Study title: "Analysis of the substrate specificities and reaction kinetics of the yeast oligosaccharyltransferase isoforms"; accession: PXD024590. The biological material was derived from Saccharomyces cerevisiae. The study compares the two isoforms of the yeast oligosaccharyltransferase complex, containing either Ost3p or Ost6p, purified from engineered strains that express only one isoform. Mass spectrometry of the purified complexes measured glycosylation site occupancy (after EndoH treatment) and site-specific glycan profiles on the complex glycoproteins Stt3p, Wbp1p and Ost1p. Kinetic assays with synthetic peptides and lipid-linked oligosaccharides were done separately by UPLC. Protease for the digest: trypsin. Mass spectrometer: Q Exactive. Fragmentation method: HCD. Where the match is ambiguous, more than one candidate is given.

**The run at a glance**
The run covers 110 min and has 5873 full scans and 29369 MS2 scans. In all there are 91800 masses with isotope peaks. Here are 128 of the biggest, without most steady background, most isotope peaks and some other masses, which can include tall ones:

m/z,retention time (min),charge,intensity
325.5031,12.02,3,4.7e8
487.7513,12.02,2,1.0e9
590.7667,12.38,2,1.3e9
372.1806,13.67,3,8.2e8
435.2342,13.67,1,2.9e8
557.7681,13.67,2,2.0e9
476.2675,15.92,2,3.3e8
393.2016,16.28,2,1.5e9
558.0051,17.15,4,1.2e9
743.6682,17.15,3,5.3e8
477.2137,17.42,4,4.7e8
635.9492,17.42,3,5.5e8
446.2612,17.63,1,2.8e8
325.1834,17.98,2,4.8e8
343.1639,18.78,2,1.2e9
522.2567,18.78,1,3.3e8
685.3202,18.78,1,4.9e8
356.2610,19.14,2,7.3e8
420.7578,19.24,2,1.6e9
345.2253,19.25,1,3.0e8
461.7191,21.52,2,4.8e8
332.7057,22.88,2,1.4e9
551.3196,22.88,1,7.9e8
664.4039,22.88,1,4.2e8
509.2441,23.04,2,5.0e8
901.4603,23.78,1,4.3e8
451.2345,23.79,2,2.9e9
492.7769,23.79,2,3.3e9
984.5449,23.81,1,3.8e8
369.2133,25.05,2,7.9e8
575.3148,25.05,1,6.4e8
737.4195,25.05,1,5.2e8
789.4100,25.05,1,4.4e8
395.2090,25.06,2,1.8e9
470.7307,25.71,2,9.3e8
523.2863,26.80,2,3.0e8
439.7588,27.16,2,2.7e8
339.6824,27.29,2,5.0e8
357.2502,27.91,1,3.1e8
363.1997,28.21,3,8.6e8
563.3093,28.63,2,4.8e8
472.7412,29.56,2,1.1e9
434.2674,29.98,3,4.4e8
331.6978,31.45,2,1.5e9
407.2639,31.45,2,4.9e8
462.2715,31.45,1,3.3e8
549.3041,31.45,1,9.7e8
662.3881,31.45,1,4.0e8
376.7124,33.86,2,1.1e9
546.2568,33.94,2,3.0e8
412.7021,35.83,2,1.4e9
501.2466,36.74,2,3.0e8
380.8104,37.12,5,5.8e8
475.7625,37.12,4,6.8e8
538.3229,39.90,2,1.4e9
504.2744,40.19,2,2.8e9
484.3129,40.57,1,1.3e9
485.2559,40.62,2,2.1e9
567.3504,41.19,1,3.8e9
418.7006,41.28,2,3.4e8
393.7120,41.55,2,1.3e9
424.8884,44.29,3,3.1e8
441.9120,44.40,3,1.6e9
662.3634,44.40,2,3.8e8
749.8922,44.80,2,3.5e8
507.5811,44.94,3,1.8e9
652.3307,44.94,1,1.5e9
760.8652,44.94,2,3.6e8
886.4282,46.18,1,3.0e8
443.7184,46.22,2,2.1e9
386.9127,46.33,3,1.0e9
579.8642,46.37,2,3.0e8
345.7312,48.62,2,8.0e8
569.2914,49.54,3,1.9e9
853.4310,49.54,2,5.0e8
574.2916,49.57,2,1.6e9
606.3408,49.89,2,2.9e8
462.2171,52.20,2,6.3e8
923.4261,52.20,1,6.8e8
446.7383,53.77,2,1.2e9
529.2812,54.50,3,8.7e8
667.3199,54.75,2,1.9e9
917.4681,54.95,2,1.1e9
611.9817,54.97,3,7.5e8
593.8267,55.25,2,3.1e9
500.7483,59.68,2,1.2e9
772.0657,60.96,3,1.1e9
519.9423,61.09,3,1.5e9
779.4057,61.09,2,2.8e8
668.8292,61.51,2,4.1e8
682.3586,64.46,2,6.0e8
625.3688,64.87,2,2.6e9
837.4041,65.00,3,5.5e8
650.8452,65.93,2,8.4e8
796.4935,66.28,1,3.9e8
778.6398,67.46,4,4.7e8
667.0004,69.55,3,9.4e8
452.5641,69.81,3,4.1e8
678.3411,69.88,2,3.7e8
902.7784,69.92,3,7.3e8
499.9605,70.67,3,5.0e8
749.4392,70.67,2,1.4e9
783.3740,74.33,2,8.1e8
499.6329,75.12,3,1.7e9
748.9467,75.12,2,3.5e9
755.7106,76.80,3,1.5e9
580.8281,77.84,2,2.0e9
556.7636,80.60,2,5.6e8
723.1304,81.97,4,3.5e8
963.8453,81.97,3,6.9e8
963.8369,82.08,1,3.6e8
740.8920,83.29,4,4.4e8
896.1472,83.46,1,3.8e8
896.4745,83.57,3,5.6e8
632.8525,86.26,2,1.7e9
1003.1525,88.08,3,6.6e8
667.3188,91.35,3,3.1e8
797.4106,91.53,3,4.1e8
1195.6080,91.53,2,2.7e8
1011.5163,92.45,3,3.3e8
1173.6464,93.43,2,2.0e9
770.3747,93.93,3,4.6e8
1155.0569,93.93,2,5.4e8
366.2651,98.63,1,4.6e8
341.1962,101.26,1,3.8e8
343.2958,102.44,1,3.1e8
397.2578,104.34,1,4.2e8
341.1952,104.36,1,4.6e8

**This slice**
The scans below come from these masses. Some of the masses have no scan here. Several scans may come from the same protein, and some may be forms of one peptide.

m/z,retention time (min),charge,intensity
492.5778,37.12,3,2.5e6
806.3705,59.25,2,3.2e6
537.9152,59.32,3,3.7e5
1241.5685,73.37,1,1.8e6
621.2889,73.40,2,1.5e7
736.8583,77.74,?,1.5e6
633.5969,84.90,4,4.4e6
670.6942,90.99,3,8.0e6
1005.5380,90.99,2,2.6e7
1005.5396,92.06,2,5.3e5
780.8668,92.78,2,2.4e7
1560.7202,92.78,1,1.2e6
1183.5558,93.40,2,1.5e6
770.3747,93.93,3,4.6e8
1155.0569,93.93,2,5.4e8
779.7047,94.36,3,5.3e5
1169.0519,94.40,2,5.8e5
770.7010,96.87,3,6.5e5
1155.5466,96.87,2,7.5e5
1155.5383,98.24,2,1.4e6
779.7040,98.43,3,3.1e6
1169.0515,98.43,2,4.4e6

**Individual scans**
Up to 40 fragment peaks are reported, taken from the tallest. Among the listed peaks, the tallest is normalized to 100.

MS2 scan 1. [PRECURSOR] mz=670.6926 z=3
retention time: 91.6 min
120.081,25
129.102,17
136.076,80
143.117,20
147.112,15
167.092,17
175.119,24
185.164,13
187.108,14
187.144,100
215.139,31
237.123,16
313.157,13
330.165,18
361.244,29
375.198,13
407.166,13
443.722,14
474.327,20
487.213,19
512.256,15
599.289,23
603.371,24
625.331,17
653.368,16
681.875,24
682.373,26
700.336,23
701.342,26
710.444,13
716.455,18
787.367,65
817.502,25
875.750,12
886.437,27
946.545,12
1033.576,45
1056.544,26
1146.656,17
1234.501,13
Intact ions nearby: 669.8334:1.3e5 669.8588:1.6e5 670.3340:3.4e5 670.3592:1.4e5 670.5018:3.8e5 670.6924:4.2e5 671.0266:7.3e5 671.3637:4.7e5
Fragment ions: 147.11 y1 +K | 361.24 y3 +TI | 474.33 y4 +I | 603.37 y5 +E | 716.46 y6 +I | 817.50 y7 +T | 946.55 y8 +E | 1033.58 y9 +S | 1146.66 y10 +I | 215.14 b2 +TI | 330.17 b3 +D | 701.34 b7 | 129.10 y1-H2O | 681.88 y12-H2O²⁺ | 682.37 y12-NH3²⁺ | 187.14 a2 | 187.11 internal VS | 136.08 imm. Y
Ranked matches:
1. TIDVSNAYISETIEITIK [99%]

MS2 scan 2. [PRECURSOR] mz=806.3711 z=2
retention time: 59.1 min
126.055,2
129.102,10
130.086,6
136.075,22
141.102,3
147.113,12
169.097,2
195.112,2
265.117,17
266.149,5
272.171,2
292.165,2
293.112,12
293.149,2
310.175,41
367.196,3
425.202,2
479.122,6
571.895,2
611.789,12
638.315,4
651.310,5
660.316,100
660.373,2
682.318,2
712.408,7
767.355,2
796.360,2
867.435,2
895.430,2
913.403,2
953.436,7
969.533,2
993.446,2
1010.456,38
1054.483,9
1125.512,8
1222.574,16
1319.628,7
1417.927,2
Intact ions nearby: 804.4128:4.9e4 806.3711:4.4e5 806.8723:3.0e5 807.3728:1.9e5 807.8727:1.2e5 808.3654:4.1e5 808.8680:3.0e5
Fragment ions: 147.11 y1 +K | 310.18 y2 +Y | 425.20 y3 +D | 638.32 y5 +NV | 767.36 y6 +E | 953.44 y7 +W | 1054.48 y8 +T | 1125.51 y9 +A | 1222.57 y10 +P | 611.79 y10²⁺ | 1319.63 y11 +P | 660.32 y11²⁺ | 293.11 b2 +YE | 129.10 y1-H2O | 130.09 y1-NH3 | 292.17 y2-H2O | 293.15 y2-NH3 | 651.31 y11-H2O²⁺ | 265.12 a2 | 141.10 internal PA-CO | 169.10 internal PA | 195.11 internal PP | 266.15 internal PPA | 367.20 internal PPAT | 682.32 internal PPATWE | 136.08 imm. Y
Ranked matches:
1. YEPPATWENVDYK [99%]

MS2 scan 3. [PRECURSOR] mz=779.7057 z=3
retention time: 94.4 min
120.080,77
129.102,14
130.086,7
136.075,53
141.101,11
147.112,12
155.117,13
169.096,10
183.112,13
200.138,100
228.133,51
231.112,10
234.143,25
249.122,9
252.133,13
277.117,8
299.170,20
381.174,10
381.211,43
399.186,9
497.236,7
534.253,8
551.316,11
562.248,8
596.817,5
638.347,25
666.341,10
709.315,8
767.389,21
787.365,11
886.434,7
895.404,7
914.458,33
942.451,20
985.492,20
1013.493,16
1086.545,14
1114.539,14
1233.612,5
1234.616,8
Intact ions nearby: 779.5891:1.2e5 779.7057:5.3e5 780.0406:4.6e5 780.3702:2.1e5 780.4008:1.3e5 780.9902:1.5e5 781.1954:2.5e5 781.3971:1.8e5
Fragment ions: 147.11 y1 +K | 234.14 y2 +S | 381.21 y3 +F | 551.32 y5 +GI | 638.35 y6 +S | 767.39 y7 +E | 914.46 y8 +F | 985.49 y9 +A | 1086.55 y10 +T | 1233.61 y11 +F | 228.13 b2 +NI | 299.17 b3 +A | 129.10 y1-H2O | 130.09 y1-NH3 | 497.24 b5-H2O | 200.14 a2 | 141.10 internal PA-CO | 169.10 internal PA | 231.11 internal FT-H2O | 249.12 internal FT | 277.12 internal FE | 120.08 imm. F | 136.08 imm. Y
Ranked matches:
1. NIASEPAT[Formyl]EYFTAFESGIFSK [55%]
2. NIASEPATEYFT[Formyl]AFESGIFSK [20%]
3. NIAS[Formyl]EPATEYFTAFESGIFSK [5%]

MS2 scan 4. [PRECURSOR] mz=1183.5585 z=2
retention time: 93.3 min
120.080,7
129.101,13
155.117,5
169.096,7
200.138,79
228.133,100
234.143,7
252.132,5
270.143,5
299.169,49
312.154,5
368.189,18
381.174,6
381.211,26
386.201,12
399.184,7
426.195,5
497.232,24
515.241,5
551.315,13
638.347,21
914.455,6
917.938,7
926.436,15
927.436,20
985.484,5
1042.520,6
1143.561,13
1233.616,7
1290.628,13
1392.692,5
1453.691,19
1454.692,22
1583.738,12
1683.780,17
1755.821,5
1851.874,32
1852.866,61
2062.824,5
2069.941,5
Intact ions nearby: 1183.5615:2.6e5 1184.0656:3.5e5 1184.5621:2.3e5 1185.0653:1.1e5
Fragment ions: 234.14 y2 +SK | 381.21 y3 +F | 551.32 y5 +GI | 638.35 y6 +S | 1042.52 y9 +AFE[Carbamidomethyl] | 1143.56 y10 +T | 1290.63 y11 +F | 1453.69 y12 +Y | 1683.78 y14 +TE | 1851.87 y16 +PA | 926.44 y16²⁺ | 228.13 b2 +NI | 299.17 b3 +A | 386.20 b4 +S | 515.24 b5 +E | 129.10 y1-H2O | 368.19 b4-H2O | 497.23 b5-H2O | 200.14 a2 | 169.10 internal PA | 252.13 internal PAT-H2O | 270.14 internal PAT | 399.18 internal EPAT | 120.08 imm. F | 1454.69 y12 isotope | 1852.87 y16 isotope
Ranked matches:
1. NIASEPATEYFTAFE[Carbamidomethyl]SGIFSK [40%]

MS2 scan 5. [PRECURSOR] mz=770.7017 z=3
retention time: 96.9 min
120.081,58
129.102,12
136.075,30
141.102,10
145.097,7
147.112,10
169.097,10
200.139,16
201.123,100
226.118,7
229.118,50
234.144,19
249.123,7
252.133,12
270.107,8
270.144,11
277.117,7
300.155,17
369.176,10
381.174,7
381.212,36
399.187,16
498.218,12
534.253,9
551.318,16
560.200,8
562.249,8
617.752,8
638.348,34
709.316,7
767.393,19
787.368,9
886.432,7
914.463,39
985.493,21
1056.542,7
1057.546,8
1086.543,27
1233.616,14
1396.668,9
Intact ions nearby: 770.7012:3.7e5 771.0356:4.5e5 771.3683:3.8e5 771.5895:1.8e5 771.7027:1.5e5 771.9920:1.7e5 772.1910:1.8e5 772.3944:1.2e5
Fragment ions: 147.11 y1 +K | 234.14 y2 +S | 381.21 y3 +F | 551.32 y5 +GI | 638.35 y6 +S | 767.39 y7 +E | 914.46 y8 +F | 985.49 y9 +A | 1086.54 y10 +T | 1233.62 y11 +F | 1396.67 y12 +Y | 229.12 b2 +N[Deamidated]I | 300.16 b3 +A | 129.10 y1-H2O | 369.18 b4-H2O | 498.22 b5-H2O | 201.12 a2 | 141.10 internal PA-CO | 169.10 internal PA | 249.12 internal FT | 252.13 internal PAT-H2O | 270.14 internal PAT | 277.12 internal FE | 399.19 internal EPAT | 562.25 internal PATEY | 709.32 internal PATEYF | 120.08 imm. F | 136.08 imm. Y
Ranked matches:
1. N[Deamidated]IASEPATEYFTAFESGIFSK [98%]

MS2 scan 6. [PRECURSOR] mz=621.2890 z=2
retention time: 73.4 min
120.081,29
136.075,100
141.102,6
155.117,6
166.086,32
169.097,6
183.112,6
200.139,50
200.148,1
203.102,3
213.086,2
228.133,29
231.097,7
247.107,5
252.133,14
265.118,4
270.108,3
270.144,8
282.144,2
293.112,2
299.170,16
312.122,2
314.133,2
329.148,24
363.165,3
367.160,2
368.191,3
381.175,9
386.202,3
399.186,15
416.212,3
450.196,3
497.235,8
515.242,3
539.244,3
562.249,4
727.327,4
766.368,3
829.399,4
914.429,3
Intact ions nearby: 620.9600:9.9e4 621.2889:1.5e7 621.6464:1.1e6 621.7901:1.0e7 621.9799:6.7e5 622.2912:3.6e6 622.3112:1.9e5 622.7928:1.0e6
Fragment ions: 166.09 y1 +F | 329.15 y2 +Y | 727.33 y6 | 228.13 b2 +NI | 299.17 b3 +A | 386.20 b4 +S | 515.24 b5 +E | 282.14 b3-NH3 | 368.19 b4-H2O | 497.24 b5-H2O | 766.37 b8-H2O | 200.14 a2 | 141.10 internal PA-CO | 169.10 internal PA | 203.10 internal TE-CO | 213.09 internal TE-H2O | 231.10 internal TE | 252.13 internal PAT-H2O | 265.12 internal EY-CO | 270.14 internal PAT | 293.11 internal EY | 314.13 internal SEP | 399.19 internal EPAT | 562.25 internal PATEY | 120.08 imm. F | 136.08 imm. Y
Ranked matches:
1. NIASEPATEYF [99%]

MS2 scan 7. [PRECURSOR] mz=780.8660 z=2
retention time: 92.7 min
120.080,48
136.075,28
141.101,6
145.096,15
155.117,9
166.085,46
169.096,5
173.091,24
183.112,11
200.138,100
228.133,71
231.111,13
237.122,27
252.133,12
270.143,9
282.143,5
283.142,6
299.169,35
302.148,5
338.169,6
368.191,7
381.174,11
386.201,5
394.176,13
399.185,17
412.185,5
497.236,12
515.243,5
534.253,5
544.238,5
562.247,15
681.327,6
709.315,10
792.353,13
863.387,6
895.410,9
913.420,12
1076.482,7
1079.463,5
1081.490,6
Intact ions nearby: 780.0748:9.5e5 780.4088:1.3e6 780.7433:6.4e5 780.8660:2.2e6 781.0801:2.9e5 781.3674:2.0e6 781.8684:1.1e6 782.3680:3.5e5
Against scan 6, this peptide measures about 319.15 Da heavier. Shared peaks include scan 6's b2, b3, b4, b5 and y1.
Fragment ions: 166.09 y1 +F | 237.12 y2 +A | 338.17 y3 +T | 228.13 b2 +NI | 299.17 b3 +A | 386.20 b4 +S | 515.24 b5 +E | 913.42 b9 | 1076.48 b10 +Y | 282.14 b3-NH3 | 368.19 b4-H2O | 497.24 b5-H2O | 895.41 b9-H2O | 200.14 a2 | 141.10 internal PA-CO | 145.10 internal AT-CO | 169.10 internal PA | 173.09 internal AT | 252.13 internal PAT-H2O | 270.14 internal PAT | 394.18 internal YFT-H2O | 399.19 internal EPAT | 412.19 internal YFT | 562.25 internal PATEY | 709.32 internal PATEYF | 120.08 imm. F | 136.08 imm. Y
Ranked matches:
1. NIASEPATEYFTAF [99%]

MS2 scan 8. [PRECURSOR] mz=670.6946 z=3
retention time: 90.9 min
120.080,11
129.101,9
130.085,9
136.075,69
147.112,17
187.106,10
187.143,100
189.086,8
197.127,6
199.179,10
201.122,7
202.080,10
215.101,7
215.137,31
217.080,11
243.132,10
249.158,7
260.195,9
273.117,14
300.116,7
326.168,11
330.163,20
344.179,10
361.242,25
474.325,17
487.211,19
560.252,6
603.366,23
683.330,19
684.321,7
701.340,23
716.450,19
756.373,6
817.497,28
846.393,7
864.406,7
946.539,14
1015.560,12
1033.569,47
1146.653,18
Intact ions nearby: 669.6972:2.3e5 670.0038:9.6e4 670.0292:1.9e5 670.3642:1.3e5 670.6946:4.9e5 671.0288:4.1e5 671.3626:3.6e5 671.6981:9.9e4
The same precursor as scan 1. Recurring here: that scan's y3, y4, y5, y6, y7, y8, y9 and y10.
Fragment ions: 147.11 y1 +K | 260.20 y2 +I | 361.24 y3 +T | 474.33 y4 +I | 603.37 y5 +E | 716.45 y6 +I | 817.50 y7 +T | 946.54 y8 +E | 1033.57 y9 +S | 1146.65 y10 +I | 215.14 b2 +TI | 330.16 b3 +D | 701.34 b7 | 864.41 b8 +Y | 129.10 y1-H2O | 130.09 y1-NH3 | 1015.56 y9-H2O | 197.13 b2-H2O | 683.33 b7-H2O | 684.32 b7-NH3 | 846.39 b8-H2O | 187.14 a2 | 187.11 internal VS | 189.09 internal SE-CO | 201.12 internal IS | 202.08 internal SN | 215.10 internal DV | 217.08 internal SE | 243.13 internal IE | 273.12 internal SNA | 326.17 internal ETI-H2O | 344.18 internal ETI | 136.08 imm. Y
Ranked matches:
1. TIDVSNAYISETIEITIK [99%]

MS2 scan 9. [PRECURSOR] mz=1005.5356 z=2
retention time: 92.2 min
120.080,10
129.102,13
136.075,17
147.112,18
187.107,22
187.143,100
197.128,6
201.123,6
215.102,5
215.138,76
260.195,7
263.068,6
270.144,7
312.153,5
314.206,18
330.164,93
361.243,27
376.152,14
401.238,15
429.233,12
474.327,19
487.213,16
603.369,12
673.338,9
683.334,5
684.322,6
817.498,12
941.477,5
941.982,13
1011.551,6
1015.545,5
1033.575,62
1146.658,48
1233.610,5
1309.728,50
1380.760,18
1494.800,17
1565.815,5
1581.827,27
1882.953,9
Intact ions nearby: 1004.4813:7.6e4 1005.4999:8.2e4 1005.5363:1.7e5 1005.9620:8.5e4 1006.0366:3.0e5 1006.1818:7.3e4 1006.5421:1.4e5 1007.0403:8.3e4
Same neutral mass as scan 1, at another charge. Shared peaks include that scan's b3, y1, y3, y4, y5, y7, y9 and y10.
Fragment ions: 147.11 y1 +K | 260.20 y2 +I | 361.24 y3 +T | 474.33 y4 +I | 603.37 y5 +E | 817.50 y7 +TI | 1033.58 y9 +SE | 1146.66 y10 +I | 1309.73 y11 +Y | 1380.76 y12 +A | 1494.80 y13 +N | 1581.83 y14 +S | 215.14 b2 +TI | 330.16 b3 +D | 429.23 b4 +V | 129.10 y1-H2O | 197.13 b2-H2O | 312.15 b3-H2O | 683.33 b7-H2O | 684.32 b7-NH3 | 187.14 a2 | 401.24 a4 | 187.11 internal VS | 201.12 internal IS | 215.10 internal DV | 136.08 imm. Y
Ranked matches:
1. TIDVSNAYISETIEITIK [99%]

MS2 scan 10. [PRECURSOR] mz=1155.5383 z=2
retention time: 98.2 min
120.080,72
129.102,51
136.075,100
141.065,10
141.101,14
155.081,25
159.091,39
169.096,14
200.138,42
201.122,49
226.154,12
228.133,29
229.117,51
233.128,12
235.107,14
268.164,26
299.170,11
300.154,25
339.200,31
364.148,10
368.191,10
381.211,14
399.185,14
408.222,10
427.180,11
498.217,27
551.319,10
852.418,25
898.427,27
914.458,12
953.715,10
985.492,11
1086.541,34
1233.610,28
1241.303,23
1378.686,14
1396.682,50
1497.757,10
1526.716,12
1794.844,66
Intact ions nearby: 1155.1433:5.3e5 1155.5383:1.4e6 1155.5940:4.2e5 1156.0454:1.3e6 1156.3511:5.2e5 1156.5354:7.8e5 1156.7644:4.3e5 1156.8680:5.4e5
The same neutral mass as scan 5, at another charge. Shared peaks include that scan's b3, y3, y5, y8, y9, y10, y11 and y12.
Fragment ions: 381.21 y3 +FSK | 551.32 y5 +GI | 914.46 y8 +FES | 985.49 y9 +A | 1086.54 y10 +T | 1233.61 y11 +F | 1396.68 y12 +Y | 1794.84 y16 | 229.12 b2 +N[Deamidated]I | 300.15 b3 +A | 129.10 y1-H2O | 498.22 b5-H2O | 201.12 a2 | 141.10 internal PA-CO | 169.10 internal PA | 235.11 internal FS | 364.15 internal FES | 399.19 internal EPAT | 120.08 imm. F | 136.08 imm. Y
Ranked matches:
1. N[Deamidated]IASEPATEYFTAFESGIFSK [65%]
2. NIASEPATEYFTAFESGIFSK at M+1 [10%]

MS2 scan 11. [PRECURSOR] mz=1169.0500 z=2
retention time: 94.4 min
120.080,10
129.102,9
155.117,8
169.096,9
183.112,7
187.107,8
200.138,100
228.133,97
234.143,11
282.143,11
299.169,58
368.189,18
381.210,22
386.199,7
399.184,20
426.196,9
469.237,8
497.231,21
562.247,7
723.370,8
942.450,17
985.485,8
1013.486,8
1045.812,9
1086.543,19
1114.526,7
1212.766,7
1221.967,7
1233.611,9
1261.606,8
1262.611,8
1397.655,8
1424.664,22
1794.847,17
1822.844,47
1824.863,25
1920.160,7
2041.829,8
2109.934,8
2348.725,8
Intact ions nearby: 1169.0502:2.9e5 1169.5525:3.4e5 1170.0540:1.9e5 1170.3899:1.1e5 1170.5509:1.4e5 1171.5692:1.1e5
Against scan 7, this peptide measures about 776.37 Da heavier. Recurring here: scan 7's b2, b3 and b4. Moved by the same mass: that scan's y1 to 942.45 (y8 here), y2 to 1013.49 (y9 here), y3 to 1114.53 (y10 here).
Fragment ions: 234.14 y2 +SK | 381.21 y3 +F | 942.45 y8 | 1013.49 y9 +A | 1114.53 y10 +T | 1261.61 y11 +F | 1424.66 y12 +Y | 1822.84 y16 | 2109.93 y19 +ASE | 228.13 b2 +NI | 299.17 b3 +A | 386.20 b4 +S | 129.10 y1-H2O | 282.14 b3-NH3 | 368.19 b4-H2O | 497.23 b5-H2O | 200.14 a2 | 169.10 internal PA | 399.18 internal EPAT | 562.25 internal PATEY | 120.08 imm. F | 1262.61 y11 isotope
Ranked matches:
1. NIASEPATEYFTAFES[Formyl]GIFSK [80%]

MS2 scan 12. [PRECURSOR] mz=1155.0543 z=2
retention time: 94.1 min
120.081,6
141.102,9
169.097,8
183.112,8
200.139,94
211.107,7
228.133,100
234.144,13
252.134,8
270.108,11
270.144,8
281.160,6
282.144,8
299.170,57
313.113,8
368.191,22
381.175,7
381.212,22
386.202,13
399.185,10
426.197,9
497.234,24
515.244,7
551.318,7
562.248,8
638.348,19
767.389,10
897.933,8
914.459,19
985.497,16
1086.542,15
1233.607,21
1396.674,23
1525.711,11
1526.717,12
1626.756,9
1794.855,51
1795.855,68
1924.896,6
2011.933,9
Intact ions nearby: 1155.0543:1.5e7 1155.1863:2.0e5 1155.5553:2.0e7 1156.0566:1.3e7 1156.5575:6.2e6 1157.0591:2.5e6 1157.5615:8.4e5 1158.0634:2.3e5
Against scan 5, the neutral mass is about 0.99 Da lighter. Recurring here: that scan's y5, y6, y7, y8, y9, y10, y11 and y12. Shifted by that mass: that scan's b2 to 228.13, b3 to 299.17.
Fragment ions: 234.14 y2 +SK | 381.21 y3 +F | 551.32 y5 +GI | 638.35 y6 +S | 767.39 y7 +E | 914.46 y8 +F | 985.50 y9 +A | 1086.54 y10 +T | 1233.61 y11 +F | 1396.67 y12 +Y | 1525.71 y13 +E | 1626.76 y14 +T | 1794.86 y16 +PA | 897.93 y16²⁺ | 228.13 b2 +NI | 299.17 b3 +A | 386.20 b4 +S | 515.24 b5 +E | 211.11 b2-NH3 | 281.16 b3-H2O | 282.14 b3-NH3 | 368.19 b4-H2O | 497.23 b5-H2O | 200.14 a2 | 141.10 internal PA-CO | 169.10 internal PA | 252.13 internal PAT-H2O | 270.14 internal PAT | 399.19 internal EPAT | 562.25 internal PATEY | 120.08 imm. F | 1526.72 y13 isotope | 1795.86 y16 isotope
Ranked matches:
1. NIASEPATEYFTAFESGIFSK [99%]

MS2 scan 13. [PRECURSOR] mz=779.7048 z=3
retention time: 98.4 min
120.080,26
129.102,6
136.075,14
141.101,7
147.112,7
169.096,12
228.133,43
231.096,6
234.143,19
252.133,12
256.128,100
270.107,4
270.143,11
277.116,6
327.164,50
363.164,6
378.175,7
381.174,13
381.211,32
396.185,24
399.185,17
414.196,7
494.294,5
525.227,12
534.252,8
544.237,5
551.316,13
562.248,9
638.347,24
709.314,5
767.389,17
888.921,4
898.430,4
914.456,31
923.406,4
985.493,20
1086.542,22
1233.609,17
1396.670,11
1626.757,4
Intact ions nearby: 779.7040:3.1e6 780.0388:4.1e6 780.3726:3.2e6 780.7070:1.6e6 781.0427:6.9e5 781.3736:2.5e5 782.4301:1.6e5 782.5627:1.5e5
Compared with scan 12, this peptide measures about 28.00 Da heavier. The peaks in common include scan 12's y6, y7, y8, y9, y10, y11, y12 and y14. Shifted by that mass: that scan's b2 to 256.13, b3 to 327.16, b4 to 414.20.
Fragment ions: 147.11 y1 +K | 234.14 y2 +S | 381.21 y3 +F | 494.29 y4 +I | 551.32 y5 +G | 638.35 y6 +S | 767.39 y7 +E | 914.46 y8 +F | 985.49 y9 +A | 1086.54 y10 +T | 1233.61 y11 +F | 1396.67 y12 +Y | 1626.76 y14 +TE | 256.13 b2 +[Formyl]-NI | 327.16 b3 +A | 414.20 b4 +S | 129.10 y1-H2O | 888.92 y16-H2O²⁺ | 396.19 b4-H2O | 525.23 b5-H2O | 923.41 b9-H2O | 228.13 a2 | 141.10 internal PA-CO | 169.10 internal PA | 231.10 internal TE | 252.13 internal PAT-H2O | 270.14 internal PAT | 277.12 internal FE | 399.19 internal EPAT | 562.25 internal PATEY | 709.31 internal PATEYF | 120.08 imm. F | 136.08 imm. Y
Ranked matches:
1. [Formyl]-NIASEPATEYFTAFESGIFSK [85%]

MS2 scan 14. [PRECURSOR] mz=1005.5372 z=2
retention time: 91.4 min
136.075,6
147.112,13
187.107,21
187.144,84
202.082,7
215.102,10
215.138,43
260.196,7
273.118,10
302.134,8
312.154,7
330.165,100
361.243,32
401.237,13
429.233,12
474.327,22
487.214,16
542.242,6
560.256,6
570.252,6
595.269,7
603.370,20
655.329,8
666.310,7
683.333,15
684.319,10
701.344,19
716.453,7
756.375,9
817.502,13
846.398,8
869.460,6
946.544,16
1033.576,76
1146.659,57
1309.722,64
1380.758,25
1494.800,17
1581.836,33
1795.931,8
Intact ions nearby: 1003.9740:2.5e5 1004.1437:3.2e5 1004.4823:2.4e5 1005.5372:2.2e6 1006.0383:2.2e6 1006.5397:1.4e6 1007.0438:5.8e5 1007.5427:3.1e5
Same neutral mass as scan 8, in a different charge state. Recurring here: that scan's y3, y4, y5, y6, y7, y8, y9 and y10.
Fragment ions: 147.11 y1 +K | 260.20 y2 +I | 361.24 y3 +T | 474.33 y4 +I | 603.37 y5 +E | 716.45 y6 +I | 817.50 y7 +T | 946.54 y8 +E | 1033.58 y9 +S | 1146.66 y10 +I | 1309.72 y11 +Y | 1380.76 y12 +A | 1494.80 y13 +N | 1581.84 y14 +S | 1795.93 y16 +DV | 215.14 b2 +TI | 330.17 b3 +D | 429.23 b4 +V | 701.34 b7 +SNA | 312.15 b3-H2O | 683.33 b7-H2O | 684.32 b7-NH3 | 846.40 b8-H2O | 187.14 a2 | 401.24 a4 | 187.11 internal VS | 202.08 internal SN | 215.10 internal DV | 273.12 internal SNA | 302.13 internal DVS | 136.08 imm. Y
Ranked matches:
1. TIDVSNAYISETIEITIK [99%]

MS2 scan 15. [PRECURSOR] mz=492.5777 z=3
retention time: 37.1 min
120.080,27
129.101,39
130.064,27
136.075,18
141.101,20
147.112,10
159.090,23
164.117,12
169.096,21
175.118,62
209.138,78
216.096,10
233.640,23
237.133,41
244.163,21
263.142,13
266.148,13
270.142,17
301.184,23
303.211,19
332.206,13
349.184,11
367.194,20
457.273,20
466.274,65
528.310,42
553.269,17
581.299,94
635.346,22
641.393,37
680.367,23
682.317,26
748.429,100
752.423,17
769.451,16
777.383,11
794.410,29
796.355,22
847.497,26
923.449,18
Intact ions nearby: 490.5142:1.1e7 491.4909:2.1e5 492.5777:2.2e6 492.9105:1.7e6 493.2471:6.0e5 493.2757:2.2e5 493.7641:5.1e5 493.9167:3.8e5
Fragment ions: 175.12 y1 +R | 303.21 y2 +K | 466.27 y3 +Y | 233.64 y3²⁺ | 581.30 y4 +D | 680.37 y5 +V | 794.41 y6 +N | 923.45 y7 +E | 266.15 b3 +PPA | 367.19 b4 +T | 553.27 b5 +W | 682.32 b6 +E | 796.36 b7 +N | 777.38 y6-NH3 | 349.18 b4-H2O | 141.10 internal PA-CO | 169.10 internal PA | 270.14 internal PAT | 136.08 imm. Y | 159.09 imm. W
Ranked matches:
1. PPATWENVDYKR [90%]

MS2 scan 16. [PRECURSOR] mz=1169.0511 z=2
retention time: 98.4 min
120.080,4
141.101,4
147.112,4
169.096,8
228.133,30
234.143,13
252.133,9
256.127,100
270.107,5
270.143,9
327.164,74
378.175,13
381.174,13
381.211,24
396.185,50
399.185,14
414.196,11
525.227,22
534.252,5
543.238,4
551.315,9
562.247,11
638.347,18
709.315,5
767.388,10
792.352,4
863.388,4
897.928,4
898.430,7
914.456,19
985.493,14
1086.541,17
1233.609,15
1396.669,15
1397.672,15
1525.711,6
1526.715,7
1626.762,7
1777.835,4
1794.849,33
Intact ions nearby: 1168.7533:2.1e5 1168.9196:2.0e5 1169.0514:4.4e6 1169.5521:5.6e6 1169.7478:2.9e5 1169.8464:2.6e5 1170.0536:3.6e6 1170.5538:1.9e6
Same neutral mass as scan 13, in a different charge state and at about the same time. Recurring here: that scan's y6, y7, y8, y9, y10, y11, y12 and y14.
Fragment ions: 147.11 y1 +K | 234.14 y2 +S | 381.21 y3 +F | 551.32 y5 +GI | 638.35 y6 +S | 767.39 y7 +E | 914.46 y8 +F | 985.49 y9 +A | 1086.54 y10 +T | 1233.61 y11 +F | 1396.67 y12 +Y | 1525.71 y13 +E | 1626.76 y14 +T | 1794.85 y16 +PA | 897.93 y16²⁺ | 256.13 b2 +[Formyl]-NI | 327.16 b3 +A | 414.20 b4 +S | 543.24 b5 +E | 1777.84 y16-NH3 | 396.19 b4-H2O | 525.23 b5-H2O | 228.13 a2 | 141.10 internal PA-CO | 169.10 internal PA | 252.13 internal PAT-H2O | 270.14 internal PAT | 399.19 internal EPAT | 562.25 internal PATEY | 709.32 internal PATEYF | 120.08 imm. F | 898.43 y16²⁺ isotope | 1397.67 y12 isotope | 1526.72 y13 isotope
Ranked matches:
1. [Formyl]-NIASEPATEYFTAFESGIFSK [90%]

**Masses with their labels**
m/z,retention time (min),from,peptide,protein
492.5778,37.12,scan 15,PPATWENVDYKR,OST1
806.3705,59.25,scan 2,YEPPATWENVDYK,OST1
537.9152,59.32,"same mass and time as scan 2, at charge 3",YEPPATWENVDYK,OST1
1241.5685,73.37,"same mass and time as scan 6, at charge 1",NIASEPATEYF,OST1
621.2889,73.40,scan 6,NIASEPATEYF,OST1
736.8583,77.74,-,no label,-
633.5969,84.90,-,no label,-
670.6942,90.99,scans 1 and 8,TIDVSNAYISETIEITIK,OST1
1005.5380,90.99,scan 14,TIDVSNAYISETIEITIK,OST1
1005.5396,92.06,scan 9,TIDVSNAYISETIEITIK,OST1
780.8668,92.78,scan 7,NIASEPATEYFTAF,OST1
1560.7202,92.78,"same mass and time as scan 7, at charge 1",NIASEPATEYFTAF,OST1
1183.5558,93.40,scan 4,NIASEPATEYFTAFE[Carbamidomethyl]SGIFSK (only a guess),"OST1, if the peptide is right"
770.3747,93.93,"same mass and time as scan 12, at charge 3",NIASEPATEYFTAFESGIFSK,OST1
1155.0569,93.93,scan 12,NIASEPATEYFTAFESGIFSK,OST1
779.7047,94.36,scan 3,NIASEPAT[Formyl]EYFTAFESGIFSK (uncertain),"OST1, if the peptide is right"
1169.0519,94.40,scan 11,NIASEPATEYFTAFES[Formyl]GIFSK (uncertain),"OST1, if the peptide is right"
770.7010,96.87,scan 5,N[Deamidated]IASEPATEYFTAFESGIFSK,OST1
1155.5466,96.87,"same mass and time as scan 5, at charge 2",N[Deamidated]IASEPATEYFTAFESGIFSK,OST1
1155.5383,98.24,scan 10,N[Deamidated]IASEPATEYFTAFESGIFSK (uncertain),"OST1, if the peptide is right"
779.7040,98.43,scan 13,[Formyl]-NIASEPATEYFTAFESGIFSK,OST1
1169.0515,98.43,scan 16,[Formyl]-NIASEPATEYFTAFESGIFSK,OST1

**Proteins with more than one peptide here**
- Scans 1, 2, 5, 6, 7, 8, 9, 12, 13, 14, 15 and 16: 6 peptides of Dolichyl-diphosphooligosaccharide--protein glycosyltransferase subunit 1 (OST1, P41543). These scans cover residues 25-77 of its 476 residues. Scans 3, 4, 10 and 11 may belong here too.